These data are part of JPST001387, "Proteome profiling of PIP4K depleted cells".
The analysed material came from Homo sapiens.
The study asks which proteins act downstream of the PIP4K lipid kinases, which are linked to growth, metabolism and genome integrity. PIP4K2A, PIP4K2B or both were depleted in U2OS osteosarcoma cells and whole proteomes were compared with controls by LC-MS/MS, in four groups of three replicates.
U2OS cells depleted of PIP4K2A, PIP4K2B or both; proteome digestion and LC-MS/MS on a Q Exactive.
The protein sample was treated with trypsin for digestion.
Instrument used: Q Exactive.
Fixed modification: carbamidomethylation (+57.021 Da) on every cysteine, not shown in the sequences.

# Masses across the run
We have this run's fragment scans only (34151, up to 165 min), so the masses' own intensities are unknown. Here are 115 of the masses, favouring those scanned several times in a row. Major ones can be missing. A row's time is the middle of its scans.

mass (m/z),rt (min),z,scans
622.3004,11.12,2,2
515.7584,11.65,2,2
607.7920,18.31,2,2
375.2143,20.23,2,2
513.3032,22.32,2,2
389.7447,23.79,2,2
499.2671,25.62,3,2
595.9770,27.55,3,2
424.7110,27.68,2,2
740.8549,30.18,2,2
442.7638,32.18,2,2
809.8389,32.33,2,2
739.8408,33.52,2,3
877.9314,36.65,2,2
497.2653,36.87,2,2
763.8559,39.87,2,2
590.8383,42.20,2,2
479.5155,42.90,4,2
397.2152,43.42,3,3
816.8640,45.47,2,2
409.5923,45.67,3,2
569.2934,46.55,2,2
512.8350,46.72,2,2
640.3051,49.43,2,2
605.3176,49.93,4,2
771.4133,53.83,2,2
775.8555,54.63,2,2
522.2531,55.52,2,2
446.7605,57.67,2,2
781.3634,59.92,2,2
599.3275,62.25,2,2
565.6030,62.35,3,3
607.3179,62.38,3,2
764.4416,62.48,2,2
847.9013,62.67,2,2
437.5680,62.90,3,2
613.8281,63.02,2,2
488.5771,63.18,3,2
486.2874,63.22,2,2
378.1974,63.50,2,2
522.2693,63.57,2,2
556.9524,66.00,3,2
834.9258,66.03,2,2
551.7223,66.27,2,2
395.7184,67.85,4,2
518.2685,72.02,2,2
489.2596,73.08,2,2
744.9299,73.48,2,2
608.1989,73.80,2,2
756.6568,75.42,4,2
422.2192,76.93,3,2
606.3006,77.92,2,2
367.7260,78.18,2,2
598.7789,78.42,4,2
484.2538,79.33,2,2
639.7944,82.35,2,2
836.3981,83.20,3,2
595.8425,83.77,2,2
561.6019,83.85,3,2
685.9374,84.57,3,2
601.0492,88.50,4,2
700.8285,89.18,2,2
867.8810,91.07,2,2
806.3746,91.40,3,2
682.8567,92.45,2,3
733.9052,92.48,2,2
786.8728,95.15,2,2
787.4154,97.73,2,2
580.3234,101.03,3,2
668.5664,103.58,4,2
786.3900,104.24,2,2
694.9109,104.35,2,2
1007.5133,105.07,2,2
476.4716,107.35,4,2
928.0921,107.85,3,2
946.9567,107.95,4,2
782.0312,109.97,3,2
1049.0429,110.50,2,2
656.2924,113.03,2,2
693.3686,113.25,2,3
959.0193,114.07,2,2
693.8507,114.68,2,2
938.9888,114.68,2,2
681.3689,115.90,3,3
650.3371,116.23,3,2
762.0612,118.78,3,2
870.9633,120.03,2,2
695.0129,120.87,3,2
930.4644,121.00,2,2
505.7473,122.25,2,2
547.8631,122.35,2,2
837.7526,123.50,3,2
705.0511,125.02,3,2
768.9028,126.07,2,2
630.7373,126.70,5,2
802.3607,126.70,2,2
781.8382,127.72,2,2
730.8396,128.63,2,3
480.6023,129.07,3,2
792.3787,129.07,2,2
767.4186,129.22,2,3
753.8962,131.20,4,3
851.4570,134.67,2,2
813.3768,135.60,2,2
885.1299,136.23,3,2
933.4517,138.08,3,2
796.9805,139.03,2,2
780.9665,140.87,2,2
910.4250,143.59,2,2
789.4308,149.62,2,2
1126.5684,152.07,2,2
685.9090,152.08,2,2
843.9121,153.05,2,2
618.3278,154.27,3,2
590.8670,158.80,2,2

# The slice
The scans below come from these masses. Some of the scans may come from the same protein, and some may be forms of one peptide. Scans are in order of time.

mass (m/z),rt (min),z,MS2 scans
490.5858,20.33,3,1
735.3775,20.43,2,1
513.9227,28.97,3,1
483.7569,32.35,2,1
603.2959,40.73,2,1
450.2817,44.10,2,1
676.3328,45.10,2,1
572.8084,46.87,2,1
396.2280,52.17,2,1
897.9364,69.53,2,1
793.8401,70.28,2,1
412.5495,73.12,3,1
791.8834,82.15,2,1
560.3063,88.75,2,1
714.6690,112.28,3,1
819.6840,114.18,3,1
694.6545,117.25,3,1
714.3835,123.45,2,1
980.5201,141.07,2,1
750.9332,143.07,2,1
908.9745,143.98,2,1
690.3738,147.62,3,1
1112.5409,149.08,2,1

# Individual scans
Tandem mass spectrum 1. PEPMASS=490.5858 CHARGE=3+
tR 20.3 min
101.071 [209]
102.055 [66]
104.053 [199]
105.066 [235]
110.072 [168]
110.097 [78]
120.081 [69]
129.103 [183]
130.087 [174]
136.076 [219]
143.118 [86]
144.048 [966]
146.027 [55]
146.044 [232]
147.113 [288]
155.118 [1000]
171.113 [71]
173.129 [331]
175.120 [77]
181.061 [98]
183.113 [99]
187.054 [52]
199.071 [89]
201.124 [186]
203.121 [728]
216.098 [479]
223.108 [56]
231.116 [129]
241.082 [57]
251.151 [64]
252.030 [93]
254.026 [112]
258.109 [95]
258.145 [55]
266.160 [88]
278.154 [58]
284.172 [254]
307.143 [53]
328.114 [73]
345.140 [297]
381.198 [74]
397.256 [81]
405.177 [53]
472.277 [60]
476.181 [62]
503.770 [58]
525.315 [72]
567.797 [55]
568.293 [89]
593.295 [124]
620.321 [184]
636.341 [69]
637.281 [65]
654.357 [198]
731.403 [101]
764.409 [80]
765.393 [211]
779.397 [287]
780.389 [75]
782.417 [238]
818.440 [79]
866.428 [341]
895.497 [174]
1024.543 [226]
Matched peaks: {"y1 +K": 147.11, "y2 +H": 284.17, "y3 +L": 397.26, "y4 +Q": 525.32, "y5 +E": 654.36, "y6 +Q": 782.42, "y7 +I": 895.50, "y8 +E": 1024.54, "y10++ +SQ": 620.32, "b2 +VM": 231.12, "y1-H2O": 129.10, "y1-NH3": 130.09, "y2-H2O": 266.16, "y5-H2O": 636.34, "y6-H2O": 764.41, "y6-NH3": 765.39, "y8-H2O++": 503.77, "y9-H2O++": 567.80, "y9-NH3++": 568.29, "a2": 203.12, "internal SQE": 345.14, "internal MSQE": 476.18, "immonium Q": 101.07, "immonium E": 102.06, "immonium M": 104.05, "immonium H": 110.07}
Plausible peptides:
1) VMSQEIQEQLHK (confident, 99%)
Protein: Cytoplasmic dynein 1 heavy chain 1 (DYNC1H1, Q14204)

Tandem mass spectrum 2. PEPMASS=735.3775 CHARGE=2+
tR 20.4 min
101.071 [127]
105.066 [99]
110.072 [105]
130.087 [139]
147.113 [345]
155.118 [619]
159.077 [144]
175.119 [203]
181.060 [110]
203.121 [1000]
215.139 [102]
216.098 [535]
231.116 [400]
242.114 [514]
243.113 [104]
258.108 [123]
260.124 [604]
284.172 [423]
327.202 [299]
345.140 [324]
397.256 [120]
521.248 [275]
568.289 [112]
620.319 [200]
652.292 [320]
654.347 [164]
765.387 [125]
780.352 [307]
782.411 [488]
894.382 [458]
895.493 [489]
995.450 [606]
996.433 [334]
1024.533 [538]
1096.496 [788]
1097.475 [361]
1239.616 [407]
The same neutral mass as scan 1, at another charge and at about the same time. Shared peaks include that scan's y1, y2, y3, y5, y6, y7, y8 and y10++.
Matched peaks: {"y1 +K": 147.11, "y2 +H": 284.17, "y3 +L": 397.26, "y5 +EQ": 654.35, "y6 +Q": 782.41, "y7 +I": 895.49, "y8 +E": 1024.53, "y10 +SQ": 1239.62, "y10++": 620.32, "b2 +VM": 231.12, "y1-NH3": 130.09, "y6-NH3": 765.39, "y9-NH3++": 568.29, "a2": 203.12, "internal SQ": 216.10, "internal QE": 258.11, "internal SQE": 345.14, "immonium Q": 101.07, "immonium H": 110.07}
Plausible peptides:
1) VMSQEIQEQLHK (confident, 99%)
Protein: Cytoplasmic dynein 1 heavy chain 1 (DYNC1H1, Q14204)
Probable second peptide in the scan: TGTLTTNQMSVCR, charge 2, m/z 734.85; its peaks: b2 159.08, y1 175.12, b3 260.12, y4 521.25, y5 652.29, y6 780.35

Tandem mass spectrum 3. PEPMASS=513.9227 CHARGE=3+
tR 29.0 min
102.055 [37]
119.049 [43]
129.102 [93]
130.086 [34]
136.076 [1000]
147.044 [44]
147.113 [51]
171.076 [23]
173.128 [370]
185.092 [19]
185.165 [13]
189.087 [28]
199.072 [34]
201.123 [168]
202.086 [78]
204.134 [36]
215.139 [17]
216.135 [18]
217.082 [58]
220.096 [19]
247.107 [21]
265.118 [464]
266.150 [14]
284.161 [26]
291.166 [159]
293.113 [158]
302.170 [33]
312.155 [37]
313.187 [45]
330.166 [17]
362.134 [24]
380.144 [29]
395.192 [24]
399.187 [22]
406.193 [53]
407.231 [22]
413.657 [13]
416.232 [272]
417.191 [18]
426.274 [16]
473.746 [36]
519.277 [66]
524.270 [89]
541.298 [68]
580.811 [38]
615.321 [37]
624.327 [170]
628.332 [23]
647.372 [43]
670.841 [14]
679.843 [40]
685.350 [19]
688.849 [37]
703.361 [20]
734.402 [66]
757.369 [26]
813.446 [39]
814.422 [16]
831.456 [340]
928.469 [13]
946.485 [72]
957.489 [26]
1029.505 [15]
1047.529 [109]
Matched peaks: {"y1 +K": 147.11, "y2 +G": 204.13, "y3 +S": 291.17, "y4 +D": 406.19, "y5 +L": 519.28, "y6 +K": 647.37, "y7 +S": 734.40, "y8 +P": 831.46, "y8++": 416.23, "y9 +D": 946.49, "y9++": 473.75, "y10 +T": 1047.53, "y10++": 524.27, "y11++ +L": 580.81, "y12++ +S": 624.33, "y13++ +E": 688.85, "b2 +YE": 293.11, "b3 +S": 380.14, "y1-H2O": 129.10, "y1-NH3": 130.09, "y8-H2O": 813.45, "y8-NH3": 814.42, "y8-H2O++": 407.23, "y9-H2O": 928.47, "y12-H2O++": 615.32, "y13-H2O++": 679.84, "b3-H2O": 362.13, "a2": 265.12, "internal SL-CO": 173.13, "internal PS": 185.09, "internal ES-CO": 189.09, "internal ES-H2O": 199.07, "internal SL": 201.12, "internal LT": 215.14, "internal SK": 216.14, "internal ES": 217.08, "internal SLT-H2O": 284.16, "internal SLT": 302.17, "internal ESL-H2O": 312.16, "internal PSK": 313.19, "internal ESL": 330.17, "internal PSKL": 426.27, "internal PSKLD": 541.30, "internal PSKLDS": 628.33, "immonium E": 102.06, "immonium Y": 136.08}
Plausible peptides:
1) YESLTDPSKLDSGK (confident, 99%)
Protein: Heat shock protein HSP 90-beta (HSP90AB1, P08238) (or a close relative)

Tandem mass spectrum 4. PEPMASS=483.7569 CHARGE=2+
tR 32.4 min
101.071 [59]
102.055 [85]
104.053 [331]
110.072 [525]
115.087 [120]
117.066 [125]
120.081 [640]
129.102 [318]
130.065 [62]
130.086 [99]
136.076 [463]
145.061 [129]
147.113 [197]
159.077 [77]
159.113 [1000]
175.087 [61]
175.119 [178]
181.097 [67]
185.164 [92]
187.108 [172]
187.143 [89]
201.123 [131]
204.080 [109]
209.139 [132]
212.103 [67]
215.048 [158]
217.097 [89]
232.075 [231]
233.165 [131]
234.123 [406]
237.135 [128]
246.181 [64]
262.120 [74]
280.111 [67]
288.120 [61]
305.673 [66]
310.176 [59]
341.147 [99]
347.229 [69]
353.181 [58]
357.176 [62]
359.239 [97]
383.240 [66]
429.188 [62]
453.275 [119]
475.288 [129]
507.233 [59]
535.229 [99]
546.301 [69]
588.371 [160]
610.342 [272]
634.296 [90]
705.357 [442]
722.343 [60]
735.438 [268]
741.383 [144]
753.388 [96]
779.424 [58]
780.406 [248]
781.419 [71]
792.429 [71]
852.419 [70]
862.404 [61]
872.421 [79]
Matched peaks: {"y1 +K": 147.11, "y2 +V": 246.18, "y3 +T": 347.23, "y5 +GA": 475.29, "y6 +L": 588.37, "y7 +F": 735.44, "b2 +AC": 232.08, "y1-H2O": 129.10, "y1-NH3": 130.09, "y4-NH3++": 201.12, "a2": 204.08, "immonium F": 120.08}
Plausible peptides:
1) ACFLGATVK (confident, 99%)
Protein: L-2-hydroxyglutarate dehydrogenase, mitochondrial (L2HGDH, Q9H9P8)
Probable second peptide in the scan: SGVYQHVTGEMMGGHAIR, charge 4, m/z 483.23; its peaks: b2 145.06, y1 175.12, y3 359.24, y6 610.34, y7 741.38, b8 872.42

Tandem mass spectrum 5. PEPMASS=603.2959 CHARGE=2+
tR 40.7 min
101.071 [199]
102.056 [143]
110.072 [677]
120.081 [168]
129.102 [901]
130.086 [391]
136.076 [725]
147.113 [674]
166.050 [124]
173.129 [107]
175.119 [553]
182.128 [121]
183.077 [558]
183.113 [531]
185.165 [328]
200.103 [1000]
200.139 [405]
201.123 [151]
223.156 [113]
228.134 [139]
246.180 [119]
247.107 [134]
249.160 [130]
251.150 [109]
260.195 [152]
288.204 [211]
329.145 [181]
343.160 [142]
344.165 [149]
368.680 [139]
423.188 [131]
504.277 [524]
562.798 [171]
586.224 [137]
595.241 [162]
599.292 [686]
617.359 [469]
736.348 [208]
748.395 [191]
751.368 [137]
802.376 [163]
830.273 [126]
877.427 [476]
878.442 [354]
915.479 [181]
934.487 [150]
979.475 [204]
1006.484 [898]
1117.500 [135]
Matched peaks: {"y1 +R": 175.12, "y2 +L": 288.20, "y4 +SE": 504.28, "y5 +I": 617.36, "y6 +M": 748.40, "y8 +EE": 1006.48, "b2 +AQ": 200.10, "b3 +E": 329.15, "y9-NH3": 1117.50, "b2-NH3": 183.08, "immonium Q": 101.07, "immonium E": 102.06}
Plausible peptides:
1) AQEEMISELR (confident, 99%)
Protein: Citron Rho-interacting kinase (CIT, O14578)

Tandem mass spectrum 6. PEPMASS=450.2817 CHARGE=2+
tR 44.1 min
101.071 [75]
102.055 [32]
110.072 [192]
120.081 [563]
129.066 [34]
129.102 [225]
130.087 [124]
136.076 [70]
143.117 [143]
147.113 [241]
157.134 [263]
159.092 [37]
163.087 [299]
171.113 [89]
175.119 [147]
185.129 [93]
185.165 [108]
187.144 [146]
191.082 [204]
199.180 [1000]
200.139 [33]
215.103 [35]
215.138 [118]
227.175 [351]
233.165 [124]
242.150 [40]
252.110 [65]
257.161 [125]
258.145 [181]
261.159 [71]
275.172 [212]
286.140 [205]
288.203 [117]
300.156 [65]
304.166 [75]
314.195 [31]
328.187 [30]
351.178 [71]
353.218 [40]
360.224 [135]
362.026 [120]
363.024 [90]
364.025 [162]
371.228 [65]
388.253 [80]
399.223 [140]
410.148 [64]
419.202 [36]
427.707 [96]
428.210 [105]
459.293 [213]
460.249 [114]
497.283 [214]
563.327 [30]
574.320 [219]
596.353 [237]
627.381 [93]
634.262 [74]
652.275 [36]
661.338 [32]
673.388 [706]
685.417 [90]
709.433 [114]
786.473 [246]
Matched peaks: {"y1 +K": 147.11, "y2 +Q": 275.17, "y3 +L": 388.25, "y4 +A": 459.29, "y5 +D": 574.32, "y6 +V": 673.39, "y7 +L": 786.47, "b2 +IL": 227.18, "y1-H2O": 129.10, "y1-NH3": 130.09, "y2-H2O": 257.16, "y2-NH3": 258.15, "y3-NH3": 371.23, "a2": 199.18, "internal VDA": 286.14, "internal DAL": 300.16, "internal LVD": 328.19, "internal LVDA": 399.22, "immonium Q": 101.07}
Plausible peptides:
1) ILVDALQK (confident, 99%)
Protein: Renin receptor (ATP6AP2, O75787)

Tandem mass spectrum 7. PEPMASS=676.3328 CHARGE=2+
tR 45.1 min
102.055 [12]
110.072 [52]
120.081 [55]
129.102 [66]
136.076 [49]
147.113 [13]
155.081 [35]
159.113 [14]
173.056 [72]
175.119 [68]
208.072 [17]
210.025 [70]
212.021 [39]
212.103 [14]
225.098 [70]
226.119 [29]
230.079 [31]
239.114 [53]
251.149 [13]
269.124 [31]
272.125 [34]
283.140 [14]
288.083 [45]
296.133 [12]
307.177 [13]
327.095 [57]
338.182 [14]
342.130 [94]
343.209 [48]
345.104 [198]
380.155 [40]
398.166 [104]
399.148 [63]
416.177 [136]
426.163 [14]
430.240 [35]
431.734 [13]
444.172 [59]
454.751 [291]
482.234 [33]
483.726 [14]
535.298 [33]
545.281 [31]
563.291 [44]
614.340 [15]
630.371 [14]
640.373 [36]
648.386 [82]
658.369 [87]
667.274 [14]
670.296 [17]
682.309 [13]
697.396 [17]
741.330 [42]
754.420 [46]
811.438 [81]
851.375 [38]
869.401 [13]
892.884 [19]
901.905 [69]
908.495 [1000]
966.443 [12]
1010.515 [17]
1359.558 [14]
Matched peaks: {"y1 +R": 175.12, "y3 +PA": 343.21, "y4 +S": 430.24, "y6 +PL": 640.37, "y7 +G": 697.40, "y8 +G": 754.42, "y9 +G": 811.44, "y10 +P": 908.50, "y10++": 454.75, "b2 +DG": 173.06, "b3 +D": 288.08, "b4 +G": 345.10, "b5 +V": 444.17, "b4-H2O": 327.10, "b5-H2O": 426.16, "a5": 416.18, "internal PG": 155.08, "internal PGG": 212.10, "internal GDG": 230.08, "internal PGGG": 269.12, "internal DGV": 272.13}
Plausible peptides:
1) DGDGVPGGGPLSPAR (confident, 99%)
Protein: Rho guanine nucleotide exchange factor 1 (ARHGEF1, Q92888)

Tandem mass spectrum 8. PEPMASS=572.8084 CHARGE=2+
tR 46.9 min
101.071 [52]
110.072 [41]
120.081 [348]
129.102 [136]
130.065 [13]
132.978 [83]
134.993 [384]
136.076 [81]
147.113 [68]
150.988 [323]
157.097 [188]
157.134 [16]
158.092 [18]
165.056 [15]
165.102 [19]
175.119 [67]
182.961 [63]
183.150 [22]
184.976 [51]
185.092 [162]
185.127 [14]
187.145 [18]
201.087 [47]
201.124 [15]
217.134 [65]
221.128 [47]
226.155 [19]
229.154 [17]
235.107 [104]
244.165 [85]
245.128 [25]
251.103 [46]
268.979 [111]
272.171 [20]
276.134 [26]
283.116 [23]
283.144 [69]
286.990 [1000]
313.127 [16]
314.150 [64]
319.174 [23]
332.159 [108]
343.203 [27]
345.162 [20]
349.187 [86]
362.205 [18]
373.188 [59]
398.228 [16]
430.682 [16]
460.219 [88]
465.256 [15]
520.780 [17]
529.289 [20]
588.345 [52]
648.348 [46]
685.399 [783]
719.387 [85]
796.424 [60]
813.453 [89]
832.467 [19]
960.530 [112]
Matched peaks: {"y1 +R": 175.12, "y3 +GS": 319.17, "y6 +GVL": 588.35, "y7 +P": 685.40, "y7++": 343.20, "y8 +Q": 813.45, "y9 +F": 960.53, "y10++ +P": 529.29, "b2 +SP": 185.09, "b3 +F": 332.16, "b4 +Q": 460.22, "y1-NH3": 158.09, "y8-NH3": 796.42, "y8-H2O++": 398.23, "y10-NH3++": 520.78, "b3-H2O": 314.15, "a2": 157.10, "internal PFQ": 373.19, "immonium Q": 101.07, "immonium F": 120.08}
Plausible peptides:
1) SPFQPGVLGSR (confident, 99%)
Protein: Uncharacterized protein KIAA1671 (KIAA1671, Q9BY89)

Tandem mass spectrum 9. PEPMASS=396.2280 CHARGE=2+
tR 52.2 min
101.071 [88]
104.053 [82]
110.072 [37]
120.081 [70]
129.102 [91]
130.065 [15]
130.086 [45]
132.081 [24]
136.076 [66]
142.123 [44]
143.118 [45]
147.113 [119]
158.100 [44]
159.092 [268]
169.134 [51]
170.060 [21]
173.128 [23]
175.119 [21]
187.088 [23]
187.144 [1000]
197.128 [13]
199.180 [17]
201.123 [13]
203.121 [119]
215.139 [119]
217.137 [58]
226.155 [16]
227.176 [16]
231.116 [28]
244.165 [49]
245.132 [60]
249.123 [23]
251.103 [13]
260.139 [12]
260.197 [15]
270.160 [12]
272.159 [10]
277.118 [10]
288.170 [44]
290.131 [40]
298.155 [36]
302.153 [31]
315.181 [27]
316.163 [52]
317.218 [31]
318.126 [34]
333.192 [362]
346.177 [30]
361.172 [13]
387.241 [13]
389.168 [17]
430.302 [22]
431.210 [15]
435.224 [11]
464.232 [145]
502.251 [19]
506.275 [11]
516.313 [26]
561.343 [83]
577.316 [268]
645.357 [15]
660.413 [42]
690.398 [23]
Matched peaks: {"y1 +K": 147.11, "y2 +L": 260.20, "y3 +G": 317.22, "y4 +L": 430.30, "y5 +M": 561.34, "y6 +V": 660.41, "b2 +MV": 231.12, "y1-H2O": 129.10, "y1-NH3": 130.09, "a2": 203.12, "immonium M": 104.05}
Plausible peptides:
1) MVMLGLK (probable, 90%)
Protein: Valine--tRNA ligase (VARS1, P26640)

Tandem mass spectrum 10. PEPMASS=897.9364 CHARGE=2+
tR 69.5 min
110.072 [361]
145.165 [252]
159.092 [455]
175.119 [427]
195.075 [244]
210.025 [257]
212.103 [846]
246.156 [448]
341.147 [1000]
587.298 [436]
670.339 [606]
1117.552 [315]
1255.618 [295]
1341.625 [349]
Matched peaks: {"y1 +R": 175.12, "y9": 1117.55, "b2 +NP": 212.10, "b3 +E": 341.15, "b2-NH3": 195.08, "immonium H": 110.07}
Plausible peptides:
1) NPEISHMLNNPELMR (probable, 90%)
Protein: Ubiquilin-4 (UBQLN4, Q9NRR5)

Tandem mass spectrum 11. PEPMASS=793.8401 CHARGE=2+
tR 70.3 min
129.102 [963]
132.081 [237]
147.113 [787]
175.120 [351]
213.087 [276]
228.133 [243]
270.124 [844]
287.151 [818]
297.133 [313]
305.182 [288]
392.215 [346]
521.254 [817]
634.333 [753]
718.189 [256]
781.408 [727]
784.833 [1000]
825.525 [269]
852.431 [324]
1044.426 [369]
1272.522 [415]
Matched peaks: no assignments
Plausible peptides: unassigned

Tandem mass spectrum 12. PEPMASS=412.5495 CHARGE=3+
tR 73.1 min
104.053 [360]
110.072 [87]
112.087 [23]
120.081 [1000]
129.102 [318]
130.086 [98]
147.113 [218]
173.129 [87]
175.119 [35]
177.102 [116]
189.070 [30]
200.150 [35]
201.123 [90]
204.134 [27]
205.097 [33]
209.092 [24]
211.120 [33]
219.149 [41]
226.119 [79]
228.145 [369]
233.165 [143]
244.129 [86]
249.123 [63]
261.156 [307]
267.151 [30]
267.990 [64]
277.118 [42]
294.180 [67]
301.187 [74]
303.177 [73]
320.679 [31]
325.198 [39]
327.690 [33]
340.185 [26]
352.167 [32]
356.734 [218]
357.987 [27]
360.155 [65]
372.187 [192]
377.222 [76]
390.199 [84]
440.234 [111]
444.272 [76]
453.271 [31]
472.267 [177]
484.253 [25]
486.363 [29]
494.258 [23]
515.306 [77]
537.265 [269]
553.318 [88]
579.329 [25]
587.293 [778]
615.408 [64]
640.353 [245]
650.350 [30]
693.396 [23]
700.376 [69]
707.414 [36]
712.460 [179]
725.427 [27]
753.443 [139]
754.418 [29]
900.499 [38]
Matched peaks: {"y1 +R": 175.12, "y2 +Q": 303.18, "y3 +H": 440.23, "y4 +L": 553.32, "y5 +S": 640.35, "y5++": 320.68, "y6 +L": 753.44, "y6++": 377.22, "y7 +F": 900.50, "b2 +MG": 189.07, "internal GFF": 352.17, "immonium M": 104.05, "immonium H": 110.07, "immonium R-NH3": 112.09, "immonium F": 120.08}
Plausible peptides:
1) MGFFLSLHQR (confident, 99%)
Protein: Protein AAR2 homolog (AAR2, Q9Y312)
Probable second peptide in the scan: RAPFDLFENK, charge 3, m/z 412.88; its peaks: y1 147.11, b2 228.15, y2 261.16, b3 325.20, y3 390.20, b4 472.27, y4 537.27, b5 587.29, y5 650.35, b6 700.38

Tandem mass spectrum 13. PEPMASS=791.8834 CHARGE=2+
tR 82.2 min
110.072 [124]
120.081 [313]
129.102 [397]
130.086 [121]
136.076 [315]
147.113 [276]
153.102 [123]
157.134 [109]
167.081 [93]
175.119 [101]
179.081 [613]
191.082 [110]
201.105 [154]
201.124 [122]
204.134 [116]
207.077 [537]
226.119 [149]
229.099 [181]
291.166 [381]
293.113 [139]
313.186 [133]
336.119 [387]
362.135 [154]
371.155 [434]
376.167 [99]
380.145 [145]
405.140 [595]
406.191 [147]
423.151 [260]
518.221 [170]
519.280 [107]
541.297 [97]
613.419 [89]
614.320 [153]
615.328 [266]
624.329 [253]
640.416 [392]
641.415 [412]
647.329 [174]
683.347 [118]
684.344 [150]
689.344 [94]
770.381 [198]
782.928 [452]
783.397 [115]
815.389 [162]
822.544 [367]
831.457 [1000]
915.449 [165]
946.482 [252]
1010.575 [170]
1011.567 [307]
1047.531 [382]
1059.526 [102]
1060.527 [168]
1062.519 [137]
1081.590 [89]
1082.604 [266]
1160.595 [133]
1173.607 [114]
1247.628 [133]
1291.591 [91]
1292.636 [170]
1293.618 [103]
Relative to scan 3, the neutral mass is about 43.01 Da heavier. The peaks in common include that scan's y2, y3, y4, y5, y8, y9, y10 and y12++. Shifted by that mass: that scan's b2 to 336.12, b3 to 423.15.
Matched peaks: {"y1 +K": 147.11, "y2 +G": 204.13, "y3 +S": 291.17, "y4 +D": 406.19, "y5 +L": 519.28, "y8 +PSK": 831.46, "y9 +D": 946.48, "y10 +T": 1047.53, "y12++ +SL": 624.33, "b1 +[Carbamyl]-Y": 207.08, "b2 +E": 336.12, "b3 +S": 423.15, "y1-H2O": 129.10, "y1-NH3": 130.09, "y12-H2O++": 615.33, "b3-H2O": 405.14, "b4-H2O": 518.22, "a1": 179.08, "internal SL": 201.12, "internal PSK": 313.19, "internal PSKLD": 541.30, "immonium Y": 136.08}
Plausible peptides:
1) [Carbamyl]-YESLTDPSKLDSGK (probable, 90%)
Protein: Heat shock protein HSP 90-beta (HSP90AB1, P08238) (or a close relative)

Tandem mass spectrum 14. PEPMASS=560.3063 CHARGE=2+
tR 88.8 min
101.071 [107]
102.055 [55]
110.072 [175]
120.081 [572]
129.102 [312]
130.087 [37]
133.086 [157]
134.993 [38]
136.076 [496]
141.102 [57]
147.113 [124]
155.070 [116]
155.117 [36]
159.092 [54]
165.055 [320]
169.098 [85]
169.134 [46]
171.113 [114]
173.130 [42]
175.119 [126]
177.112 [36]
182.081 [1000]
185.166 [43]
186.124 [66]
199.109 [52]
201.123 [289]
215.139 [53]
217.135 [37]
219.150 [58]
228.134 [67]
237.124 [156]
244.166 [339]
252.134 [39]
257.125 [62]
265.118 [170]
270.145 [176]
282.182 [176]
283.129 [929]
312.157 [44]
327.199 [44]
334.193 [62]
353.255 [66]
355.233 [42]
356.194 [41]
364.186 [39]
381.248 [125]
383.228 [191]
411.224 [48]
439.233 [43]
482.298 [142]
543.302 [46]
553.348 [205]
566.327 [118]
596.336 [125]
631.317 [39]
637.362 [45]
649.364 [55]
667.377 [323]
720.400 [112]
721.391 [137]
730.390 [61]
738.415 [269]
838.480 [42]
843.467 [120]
Matched peaks: {"y1 +Y": 182.08, "y2 +T": 283.13, "b2 +TP": 199.11, "b3 +A": 270.15, "b4 +L": 383.23, "b5 +V": 482.30, "b6 +N": 596.34, "b7 +A": 667.38, "b8 +A": 738.42, "y2-H2O": 265.12, "y3-H2O": 364.19, "b3-H2O": 252.13, "b7-H2O": 649.36, "b8-H2O": 720.40, "b8-NH3": 721.39, "a2": 171.11, "a4": 355.23, "internal PA-CO": 141.10, "internal PA": 169.10, "internal VT-CO": 173.13, "internal VT": 201.12, "internal NAA": 257.13, "internal PAL": 282.18, "internal VNAA": 356.19, "internal PALV": 381.25, "internal PALVNA": 566.33, "immonium Y": 136.08}
Plausible peptides:
1) TPALVNAAVTY (confident, 99%)
Protein: ATP synthase F(0) complex subunit g, mitochondrial (ATP5MG, O75964) (or a close relative)

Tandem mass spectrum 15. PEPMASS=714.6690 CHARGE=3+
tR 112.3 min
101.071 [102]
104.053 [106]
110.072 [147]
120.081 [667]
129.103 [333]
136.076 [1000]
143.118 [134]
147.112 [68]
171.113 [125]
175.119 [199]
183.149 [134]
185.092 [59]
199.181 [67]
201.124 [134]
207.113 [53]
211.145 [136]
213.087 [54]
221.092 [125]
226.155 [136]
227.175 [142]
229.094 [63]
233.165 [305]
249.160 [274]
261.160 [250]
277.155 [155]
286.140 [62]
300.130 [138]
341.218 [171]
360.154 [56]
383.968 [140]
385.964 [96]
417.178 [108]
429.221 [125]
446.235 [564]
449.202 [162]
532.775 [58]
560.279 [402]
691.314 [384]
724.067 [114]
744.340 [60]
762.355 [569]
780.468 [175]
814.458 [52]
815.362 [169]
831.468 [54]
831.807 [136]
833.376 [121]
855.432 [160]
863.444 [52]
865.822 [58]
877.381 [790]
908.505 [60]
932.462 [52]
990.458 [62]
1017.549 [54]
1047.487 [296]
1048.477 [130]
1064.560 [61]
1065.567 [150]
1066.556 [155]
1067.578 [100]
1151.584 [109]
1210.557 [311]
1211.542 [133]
Matched peaks: {"y1 +R": 175.12, "y4 +PSS": 446.24, "y5 +N": 560.28, "y6 +M": 691.31, "y8 +DA": 877.38, "y9 +I": 990.46, "y10 +G": 1047.49, "y11 +Y": 1210.56, "b7": 762.36, "b8 +A": 833.38, "b9 +V": 932.46, "b2-H2O": 213.09, "b3-H2O": 360.15, "b4-H2O": 417.18, "b7-H2O": 744.34, "b8-H2O": 815.36, "internal AV-CO": 143.12, "internal AV": 171.11, "internal PS": 185.09, "internal YG": 221.09, "internal NN": 229.09, "internal GID": 286.14, "internal NNA": 300.13, "internal YGID": 449.20, "immonium M": 104.05, "immonium F": 120.08, "immonium Y": 136.08}
Plausible peptides:
1) ETFGVNNAVYGIDAMNPSSR (confident, 99%)
Protein: Eukaryotic translation initiation factor 3 subunit J (EIF3J, O75822)

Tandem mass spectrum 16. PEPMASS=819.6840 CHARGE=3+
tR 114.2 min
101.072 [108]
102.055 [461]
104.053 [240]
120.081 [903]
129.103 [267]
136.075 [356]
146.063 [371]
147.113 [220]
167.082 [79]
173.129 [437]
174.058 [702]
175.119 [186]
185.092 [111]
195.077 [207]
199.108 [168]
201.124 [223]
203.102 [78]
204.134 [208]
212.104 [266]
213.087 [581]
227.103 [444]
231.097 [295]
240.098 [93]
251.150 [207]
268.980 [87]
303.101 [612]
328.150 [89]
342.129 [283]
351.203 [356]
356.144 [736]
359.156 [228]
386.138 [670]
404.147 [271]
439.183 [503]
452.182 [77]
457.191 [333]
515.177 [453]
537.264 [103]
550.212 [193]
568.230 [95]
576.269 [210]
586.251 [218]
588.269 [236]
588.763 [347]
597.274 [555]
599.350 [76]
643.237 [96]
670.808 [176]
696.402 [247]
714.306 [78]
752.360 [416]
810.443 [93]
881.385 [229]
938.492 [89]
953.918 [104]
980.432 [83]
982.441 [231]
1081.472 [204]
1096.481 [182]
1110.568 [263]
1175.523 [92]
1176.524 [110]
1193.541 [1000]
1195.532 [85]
Matched peaks: {"y1 +K": 147.11, "y2 +G": 204.13, "y3 +F": 351.20, "y5 +GE": 537.26, "y7 +TN": 752.36, "y9 +TE": 982.44, "y10 +N": 1096.48, "y11 +P": 1193.54, "y11++": 597.27, "y12++ +F": 670.81, "b1 +[Acetyl]-M": 174.06, "b2 +E": 303.10, "b3 +T": 404.15, "y1-H2O": 129.10, "y11-H2O": 1175.52, "y11-NH3": 1176.52, "y11-H2O++": 588.27, "y11-NH3++": 588.76, "y17-H2O++": 953.92, "b3-H2O": 386.14, "b4-H2O": 515.18, "b5-H2O": 643.24, "a1": 146.06, "internal PE-CO": 199.11, "internal ET-CO": 203.10, "internal PN": 212.10, "internal ET-H2O": 213.09, "internal PE": 227.10, "internal ET": 231.10, "internal PEE": 356.14, "internal TEQ": 359.16, "internal PEET": 457.19, "immonium Q": 101.07, "immonium E": 102.06, "immonium M": 104.05, "immonium F": 120.08}
Plausible peptides:
1) [Acetyl]-METEQPEETFPNTETNGEFGK (confident, 99%)
Protein: Heterogeneous nuclear ribonucleoprotein K (HNRNPK, P61978)

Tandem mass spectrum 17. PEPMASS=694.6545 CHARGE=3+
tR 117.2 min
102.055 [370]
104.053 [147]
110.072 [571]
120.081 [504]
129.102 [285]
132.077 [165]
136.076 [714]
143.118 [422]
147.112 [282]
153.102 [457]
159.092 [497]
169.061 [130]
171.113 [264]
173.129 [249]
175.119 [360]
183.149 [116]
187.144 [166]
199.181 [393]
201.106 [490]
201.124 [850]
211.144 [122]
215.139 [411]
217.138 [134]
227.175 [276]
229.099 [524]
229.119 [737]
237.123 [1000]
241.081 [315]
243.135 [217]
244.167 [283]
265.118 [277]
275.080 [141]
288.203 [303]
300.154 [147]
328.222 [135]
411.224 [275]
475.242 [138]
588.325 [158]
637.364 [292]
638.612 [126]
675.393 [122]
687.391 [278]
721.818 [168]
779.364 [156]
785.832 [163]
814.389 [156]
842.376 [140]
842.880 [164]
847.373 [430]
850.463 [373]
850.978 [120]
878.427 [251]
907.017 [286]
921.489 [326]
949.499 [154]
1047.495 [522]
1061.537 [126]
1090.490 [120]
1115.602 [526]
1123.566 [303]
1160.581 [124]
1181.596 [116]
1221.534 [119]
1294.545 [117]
Matched peaks: {"y1 +R": 175.12, "y2 +I": 288.20, "y6": 814.39, "y8 +FE": 1090.49, "y9 +M": 1221.53, "y12++ +EGY": 785.83, "y13++ +I": 842.38, "b2 +AV": 171.11, "b2-H2O": 153.10, "a2": 143.12, "internal IEG": 300.15, "immonium E": 102.06, "immonium M": 104.05, "immonium H": 110.07, "immonium F": 120.08, "immonium Y": 136.08, "y13++ isotope": 842.88}
Plausible peptides:
1) AVPMIEGYMFEEHEMIR (confident, 99%)
Protein: Protein unc-45 homolog A (UNC45A, Q9H3U1)

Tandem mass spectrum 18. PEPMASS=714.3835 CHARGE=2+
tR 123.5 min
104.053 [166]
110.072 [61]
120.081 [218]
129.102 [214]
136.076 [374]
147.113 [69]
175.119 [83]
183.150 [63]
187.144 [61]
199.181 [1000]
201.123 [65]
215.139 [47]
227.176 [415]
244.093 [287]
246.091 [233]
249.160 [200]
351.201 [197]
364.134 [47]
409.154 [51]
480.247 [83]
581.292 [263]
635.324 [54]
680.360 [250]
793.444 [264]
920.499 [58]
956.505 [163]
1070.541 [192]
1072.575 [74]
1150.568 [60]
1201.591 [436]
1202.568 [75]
Matched peaks: {"y1 +K": 147.11, "y3 +GF": 351.20, "y4 +E": 480.25, "y5 +T": 581.29, "y6 +V": 680.36, "y7 +L": 793.44, "y8 +Y": 956.51, "y9 +N": 1070.54, "y10 +M": 1201.59, "b2 +LI": 227.18, "b5 +MNY": 635.32, "y1-H2O": 129.10, "a2": 199.18, "internal VT": 201.12, "internal MN": 246.09, "internal MNY": 409.15, "immonium M": 104.05, "immonium F": 120.08, "immonium Y": 136.08}
Plausible peptides:
1) LIMNYLVTEGFK (confident, 99%)
Protein: Glucose-induced degradation protein 8 homolog (GID8, Q9NWU2)

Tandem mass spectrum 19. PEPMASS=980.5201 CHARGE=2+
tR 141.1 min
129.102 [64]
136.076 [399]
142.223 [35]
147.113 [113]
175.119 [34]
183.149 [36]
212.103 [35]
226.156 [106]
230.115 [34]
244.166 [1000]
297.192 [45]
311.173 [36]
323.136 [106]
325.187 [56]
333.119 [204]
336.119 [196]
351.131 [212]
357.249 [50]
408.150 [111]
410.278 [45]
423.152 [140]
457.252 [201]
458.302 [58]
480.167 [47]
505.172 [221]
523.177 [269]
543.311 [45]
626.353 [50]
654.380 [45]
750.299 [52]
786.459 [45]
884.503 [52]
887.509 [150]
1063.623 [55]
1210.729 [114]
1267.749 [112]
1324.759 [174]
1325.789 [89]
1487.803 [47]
Matched peaks: {"y1 +K": 147.11, "y2 +P": 244.17, "y3 +I": 357.25, "y4 +T": 458.30, "y7 +TQV": 786.46, "y8 +T": 887.51, "y11 +PII": 1210.73, "y12 +G": 1267.75, "y13 +G": 1324.76, "b3 +[Carbamyl]-GSY": 351.13, "b4 +G": 408.15, "b5 +D": 523.18, "b8 +LGG": 750.30, "y1-H2O": 129.10, "y2-H2O": 226.16, "y13-NH3++": 654.38, "b3-H2O": 333.12, "b5-H2O": 505.17, "a3": 323.14, "internal GGP": 212.10, "internal TQ": 230.12, "internal LGGP": 325.19, "internal YGD": 336.12, "internal SYGD": 423.15, "immonium Y": 136.08}
Plausible peptides:
1) [Carbamyl]-GSYGDLGGPIITTQVTIPK (probable, 85%)
Protein: Heterogeneous nuclear ribonucleoprotein K (HNRNPK, P61978)

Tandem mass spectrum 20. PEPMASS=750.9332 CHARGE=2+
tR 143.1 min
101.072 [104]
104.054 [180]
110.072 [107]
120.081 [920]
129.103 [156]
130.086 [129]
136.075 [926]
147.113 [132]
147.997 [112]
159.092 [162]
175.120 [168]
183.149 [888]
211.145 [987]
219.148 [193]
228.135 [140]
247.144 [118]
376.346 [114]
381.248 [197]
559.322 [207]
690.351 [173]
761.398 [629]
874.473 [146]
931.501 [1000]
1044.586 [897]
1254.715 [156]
Matched peaks: {"y1 +R": 175.12, "y5": 559.32, "y6 +M": 690.35, "y7 +A": 761.40, "y8 +I": 874.47, "y9 +G": 931.50, "y10 +I": 1044.59, "y12 +PI": 1254.72, "b2 +FV": 247.14, "a2": 219.15, "internal PI-CO": 183.15, "internal PI": 211.15, "internal PIIG": 381.25, "immonium M": 104.05, "immonium F": 120.08}
Plausible peptides:
1) FVPIIGIAMPLSSR (confident, 99%)
Protein: Sacsin (SACS, Q9NZJ4)

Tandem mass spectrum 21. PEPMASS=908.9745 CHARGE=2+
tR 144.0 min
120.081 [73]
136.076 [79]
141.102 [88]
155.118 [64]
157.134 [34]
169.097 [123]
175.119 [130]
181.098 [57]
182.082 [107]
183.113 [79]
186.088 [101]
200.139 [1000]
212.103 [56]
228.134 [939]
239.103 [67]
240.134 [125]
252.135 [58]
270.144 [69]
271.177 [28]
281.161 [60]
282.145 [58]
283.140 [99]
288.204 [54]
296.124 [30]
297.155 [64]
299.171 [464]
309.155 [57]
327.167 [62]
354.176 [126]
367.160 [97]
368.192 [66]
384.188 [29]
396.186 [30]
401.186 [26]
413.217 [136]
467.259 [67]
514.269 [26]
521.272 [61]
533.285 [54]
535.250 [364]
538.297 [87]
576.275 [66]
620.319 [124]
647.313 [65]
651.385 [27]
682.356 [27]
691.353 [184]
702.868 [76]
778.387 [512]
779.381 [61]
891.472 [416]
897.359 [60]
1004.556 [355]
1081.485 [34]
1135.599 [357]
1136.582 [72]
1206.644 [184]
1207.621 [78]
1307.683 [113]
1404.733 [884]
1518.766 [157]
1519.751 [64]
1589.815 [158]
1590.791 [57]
Matched peaks: {"y1 +R": 175.12, "y2 +L": 288.20, "y4 +NM": 533.29, "y5 +S": 620.32, "y6 +A": 691.35, "y7 +S": 778.39, "y8 +L": 891.47, "y9 +L": 1004.56, "y10 +M": 1135.60, "y11 +A": 1206.64, "y12 +T": 1307.68, "y13 +P": 1404.73, "y13++": 702.87, "y14 +N": 1518.77, "y15 +A": 1589.82, "b2 +NI": 228.13, "b3 +A": 299.17, "b4 +N": 413.22, "b7 +PTA": 682.36, "b3-H2O": 281.16, "b3-NH3": 282.15, "b4-NH3": 396.19, "a2": 200.14, "a3": 271.18, "internal AN": 186.09, "internal NP": 212.10, "internal PTA-H2O": 252.14, "internal PTA": 270.14, "internal ANP": 283.14, "internal ANPT": 384.19, "internal PTAM": 401.19, "internal PTAML": 514.27}
Plausible peptides:
1) NIANPTAMLLSASNMLR (confident, 99%)
Protein: Isocitrate dehydrogenase [NAD] subunit beta, mitochondrial (IDH3B, O43837)

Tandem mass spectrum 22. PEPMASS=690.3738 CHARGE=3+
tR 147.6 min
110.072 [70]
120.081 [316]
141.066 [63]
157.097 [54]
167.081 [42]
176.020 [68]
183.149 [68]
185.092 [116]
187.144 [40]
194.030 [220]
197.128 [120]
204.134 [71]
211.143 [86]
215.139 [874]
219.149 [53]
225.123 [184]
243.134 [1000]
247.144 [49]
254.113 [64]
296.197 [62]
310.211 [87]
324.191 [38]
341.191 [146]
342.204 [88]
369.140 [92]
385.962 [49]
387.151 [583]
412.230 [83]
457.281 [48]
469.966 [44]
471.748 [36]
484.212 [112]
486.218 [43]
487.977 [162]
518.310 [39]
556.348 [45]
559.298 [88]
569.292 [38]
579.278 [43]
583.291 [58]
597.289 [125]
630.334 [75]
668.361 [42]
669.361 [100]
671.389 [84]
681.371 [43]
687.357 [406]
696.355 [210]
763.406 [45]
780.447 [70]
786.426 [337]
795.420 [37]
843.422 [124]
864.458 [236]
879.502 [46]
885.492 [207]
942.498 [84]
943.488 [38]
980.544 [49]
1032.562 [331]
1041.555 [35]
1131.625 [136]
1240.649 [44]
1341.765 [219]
Matched peaks: {"y2 +GK": 204.13, "y3 +H": 341.19, "y4 +A": 412.23, "y5 +F": 559.30, "y6 +A": 630.33, "y7 +G": 687.36, "y8 +V": 786.43, "y9 +V": 885.49, "y10 +F": 1032.56, "y11 +V": 1131.63, "y13 +PI": 1341.77, "y13++": 671.39, "y17++": 864.46, "b2 +EL": 243.13, "b3 +V": 342.20, "y15-H2O++": 763.41, "b2-H2O": 225.12, "b3-H2O": 324.19, "a2": 215.14, "internal VG": 157.10, "internal PS-H2O": 167.08, "internal PI-CO": 183.15, "internal PS": 185.09, "internal VP": 197.13, "internal PI": 211.14, "internal VF-CO": 219.15, "internal VF": 247.14, "internal LVP": 310.21, "internal PSSD": 387.15, "internal PIVF": 457.28, "internal PIVFV": 556.35, "internal PSSDPI": 597.29, "immonium H": 110.07, "immonium F": 120.08}
Plausible peptides:
1) ELVPSSDPIVFVVGAFAHGK (confident, 99%)
Protein: Ribosomal RNA small subunit methyltransferase NEP1 (EMG1, Q92979)

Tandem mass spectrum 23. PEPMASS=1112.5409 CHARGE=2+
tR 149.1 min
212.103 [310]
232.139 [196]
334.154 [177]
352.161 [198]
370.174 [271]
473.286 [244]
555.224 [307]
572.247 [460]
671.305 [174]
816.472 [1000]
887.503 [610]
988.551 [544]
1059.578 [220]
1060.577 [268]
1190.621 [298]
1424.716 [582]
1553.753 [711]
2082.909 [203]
Matched peaks: {"y2 +GR": 232.14, "y4 +QI": 473.29, "y7 +PFV": 816.47, "y8 +A": 887.50, "y9 +T": 988.55, "y10 +A": 1059.58, "y11 +M": 1190.62, "y13 +SF": 1424.72, "y14 +E": 1553.75, "b2 +NP": 212.10, "b4 +SA": 370.17, "b6 +MA": 572.25, "b7 +V": 671.31, "b4-H2O": 352.16, "b6-NH3": 555.22, "y10 isotope": 1060.58}
Plausible peptides:
1) NPSAMAVESFMATAPFVQIGR (probable, 90%)
Protein: Transmembrane protein 43 (TMEM43, Q9BTV4)

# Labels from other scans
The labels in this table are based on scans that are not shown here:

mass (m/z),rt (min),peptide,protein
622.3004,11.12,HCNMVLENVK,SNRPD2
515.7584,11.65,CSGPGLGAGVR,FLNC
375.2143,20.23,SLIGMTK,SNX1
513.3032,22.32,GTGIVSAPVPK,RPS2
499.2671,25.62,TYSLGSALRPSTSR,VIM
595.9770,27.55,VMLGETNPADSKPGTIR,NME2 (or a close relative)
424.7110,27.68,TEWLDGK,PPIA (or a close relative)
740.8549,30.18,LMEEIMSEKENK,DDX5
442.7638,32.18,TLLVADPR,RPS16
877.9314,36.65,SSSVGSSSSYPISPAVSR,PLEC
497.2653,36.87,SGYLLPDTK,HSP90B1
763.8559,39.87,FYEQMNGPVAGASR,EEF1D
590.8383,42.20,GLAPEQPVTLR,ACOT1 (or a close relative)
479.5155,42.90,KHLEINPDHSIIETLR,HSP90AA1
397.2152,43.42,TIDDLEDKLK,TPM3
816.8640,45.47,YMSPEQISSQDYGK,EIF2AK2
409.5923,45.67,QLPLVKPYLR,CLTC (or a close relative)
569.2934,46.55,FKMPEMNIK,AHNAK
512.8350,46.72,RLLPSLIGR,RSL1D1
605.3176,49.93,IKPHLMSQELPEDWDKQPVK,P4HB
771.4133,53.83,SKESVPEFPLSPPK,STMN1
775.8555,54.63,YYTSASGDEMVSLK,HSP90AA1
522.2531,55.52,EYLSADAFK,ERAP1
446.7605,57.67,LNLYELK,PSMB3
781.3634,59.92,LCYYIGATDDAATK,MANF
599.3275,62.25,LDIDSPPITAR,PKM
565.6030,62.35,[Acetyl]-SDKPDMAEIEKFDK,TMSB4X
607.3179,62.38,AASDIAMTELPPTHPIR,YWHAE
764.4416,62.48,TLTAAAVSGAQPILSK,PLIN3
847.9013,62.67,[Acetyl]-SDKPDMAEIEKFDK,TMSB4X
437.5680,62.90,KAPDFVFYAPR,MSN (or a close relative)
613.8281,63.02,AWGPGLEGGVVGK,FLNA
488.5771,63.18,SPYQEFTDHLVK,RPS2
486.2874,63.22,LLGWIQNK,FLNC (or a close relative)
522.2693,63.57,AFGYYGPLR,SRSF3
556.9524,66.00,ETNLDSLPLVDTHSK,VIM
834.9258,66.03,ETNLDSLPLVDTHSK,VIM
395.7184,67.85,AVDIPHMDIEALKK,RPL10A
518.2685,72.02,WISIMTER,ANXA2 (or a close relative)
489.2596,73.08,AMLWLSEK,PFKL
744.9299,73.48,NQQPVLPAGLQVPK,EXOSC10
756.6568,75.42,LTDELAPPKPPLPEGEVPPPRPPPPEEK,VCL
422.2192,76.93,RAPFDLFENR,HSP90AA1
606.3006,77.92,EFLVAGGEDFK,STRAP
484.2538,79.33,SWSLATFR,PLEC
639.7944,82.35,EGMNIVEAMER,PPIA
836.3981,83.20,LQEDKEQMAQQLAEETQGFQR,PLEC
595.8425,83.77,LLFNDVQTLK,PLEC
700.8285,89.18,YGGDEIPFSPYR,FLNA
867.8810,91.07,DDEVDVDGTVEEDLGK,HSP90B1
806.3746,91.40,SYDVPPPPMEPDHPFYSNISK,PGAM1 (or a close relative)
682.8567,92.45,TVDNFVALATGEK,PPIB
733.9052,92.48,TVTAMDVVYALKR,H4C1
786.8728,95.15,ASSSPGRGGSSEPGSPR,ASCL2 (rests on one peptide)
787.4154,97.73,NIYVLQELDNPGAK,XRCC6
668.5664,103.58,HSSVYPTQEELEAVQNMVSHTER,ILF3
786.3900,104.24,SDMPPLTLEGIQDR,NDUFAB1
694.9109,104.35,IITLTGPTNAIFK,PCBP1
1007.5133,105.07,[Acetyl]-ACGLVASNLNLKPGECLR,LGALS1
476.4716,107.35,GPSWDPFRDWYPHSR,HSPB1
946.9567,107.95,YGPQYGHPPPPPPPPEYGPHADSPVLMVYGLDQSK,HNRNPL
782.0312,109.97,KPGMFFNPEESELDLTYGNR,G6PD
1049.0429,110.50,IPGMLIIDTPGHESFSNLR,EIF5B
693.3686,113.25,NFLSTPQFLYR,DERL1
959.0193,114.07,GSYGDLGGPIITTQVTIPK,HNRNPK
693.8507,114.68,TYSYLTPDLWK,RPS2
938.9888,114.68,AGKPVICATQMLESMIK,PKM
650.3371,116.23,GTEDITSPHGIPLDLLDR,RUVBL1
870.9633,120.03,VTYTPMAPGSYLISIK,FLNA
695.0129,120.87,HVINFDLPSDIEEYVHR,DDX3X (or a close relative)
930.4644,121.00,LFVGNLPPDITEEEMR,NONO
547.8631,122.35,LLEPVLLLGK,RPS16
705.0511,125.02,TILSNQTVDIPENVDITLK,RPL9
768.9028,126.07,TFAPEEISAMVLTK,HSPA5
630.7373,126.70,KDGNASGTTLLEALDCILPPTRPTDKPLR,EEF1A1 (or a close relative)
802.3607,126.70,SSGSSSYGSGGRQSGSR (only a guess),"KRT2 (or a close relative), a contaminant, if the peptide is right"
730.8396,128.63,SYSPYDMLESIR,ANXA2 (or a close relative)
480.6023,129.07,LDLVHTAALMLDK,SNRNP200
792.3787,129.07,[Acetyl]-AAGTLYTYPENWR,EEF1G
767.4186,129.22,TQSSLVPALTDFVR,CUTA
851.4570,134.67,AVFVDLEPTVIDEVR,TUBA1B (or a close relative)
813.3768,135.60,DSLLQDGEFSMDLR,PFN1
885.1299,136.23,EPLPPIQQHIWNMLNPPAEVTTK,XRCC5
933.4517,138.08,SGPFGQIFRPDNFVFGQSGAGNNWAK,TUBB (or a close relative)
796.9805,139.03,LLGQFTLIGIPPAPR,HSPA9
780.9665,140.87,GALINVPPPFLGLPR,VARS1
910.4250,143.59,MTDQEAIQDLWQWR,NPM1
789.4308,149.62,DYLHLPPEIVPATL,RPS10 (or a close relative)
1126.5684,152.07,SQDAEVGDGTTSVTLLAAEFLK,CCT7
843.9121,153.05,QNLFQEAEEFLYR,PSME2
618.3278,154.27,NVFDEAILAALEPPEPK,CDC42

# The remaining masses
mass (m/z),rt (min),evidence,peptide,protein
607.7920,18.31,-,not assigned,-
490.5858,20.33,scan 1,VMSQEIQEQLHK,DYNC1H1
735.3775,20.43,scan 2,VMSQEIQEQLHK,DYNC1H1
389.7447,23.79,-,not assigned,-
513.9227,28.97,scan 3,YESLTDPSKLDSGK,HSP90AB1 (or a close relative)
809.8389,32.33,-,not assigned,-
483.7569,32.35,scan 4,ACFLGATVK,L2HGDH
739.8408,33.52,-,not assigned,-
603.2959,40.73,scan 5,AQEEMISELR,CIT
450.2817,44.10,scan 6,ILVDALQK,ATP6AP2
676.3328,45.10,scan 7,DGDGVPGGGPLSPAR,ARHGEF1
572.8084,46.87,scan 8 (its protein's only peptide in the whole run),SPFQPGVLGSR,KIAA1671 (rests on one peptide)
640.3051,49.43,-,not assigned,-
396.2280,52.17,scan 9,MVMLGLK,VARS1
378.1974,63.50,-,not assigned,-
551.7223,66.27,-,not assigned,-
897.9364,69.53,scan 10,NPEISHMLNNPELMR,UBQLN4
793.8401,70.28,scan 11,not assigned,-
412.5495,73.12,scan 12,MGFFLSLHQR,AAR2
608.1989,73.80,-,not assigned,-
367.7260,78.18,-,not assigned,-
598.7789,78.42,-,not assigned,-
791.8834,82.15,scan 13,[Carbamyl]-YESLTDPSKLDSGK,HSP90AB1 (or a close relative)
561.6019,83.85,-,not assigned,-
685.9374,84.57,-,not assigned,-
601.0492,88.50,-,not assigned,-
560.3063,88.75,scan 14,TPALVNAAVTY,ATP5MG (or a close relative)
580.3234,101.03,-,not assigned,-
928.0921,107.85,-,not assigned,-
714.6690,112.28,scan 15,ETFGVNNAVYGIDAMNPSSR,EIF3J
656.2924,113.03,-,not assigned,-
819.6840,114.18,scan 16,[Acetyl]-METEQPEETFPNTETNGEFGK,HNRNPK
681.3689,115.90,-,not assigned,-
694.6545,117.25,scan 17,AVPMIEGYMFEEHEMIR,UNC45A
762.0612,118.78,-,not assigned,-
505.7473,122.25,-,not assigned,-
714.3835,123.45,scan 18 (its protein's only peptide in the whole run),LIMNYLVTEGFK,GID8 (rests on one peptide)
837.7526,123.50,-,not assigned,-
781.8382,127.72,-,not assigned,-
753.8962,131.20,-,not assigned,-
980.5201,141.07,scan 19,[Carbamyl]-GSYGDLGGPIITTQVTIPK,HNRNPK
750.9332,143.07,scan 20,FVPIIGIAMPLSSR,SACS
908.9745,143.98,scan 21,NIANPTAMLLSASNMLR,IDH3B
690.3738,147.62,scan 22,ELVPSSDPIVFVVGAFAHGK,EMG1
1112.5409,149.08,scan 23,NPSAMAVESFMATAPFVQIGR,TMEM43
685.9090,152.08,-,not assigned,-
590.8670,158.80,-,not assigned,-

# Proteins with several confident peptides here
- Scans 16 and 19: 2 peptides of Heterogeneous nuclear ribonucleoprotein K (HNRNPK, P61978). These scans cover residues 1-21 and 378-396 of its 463 residues.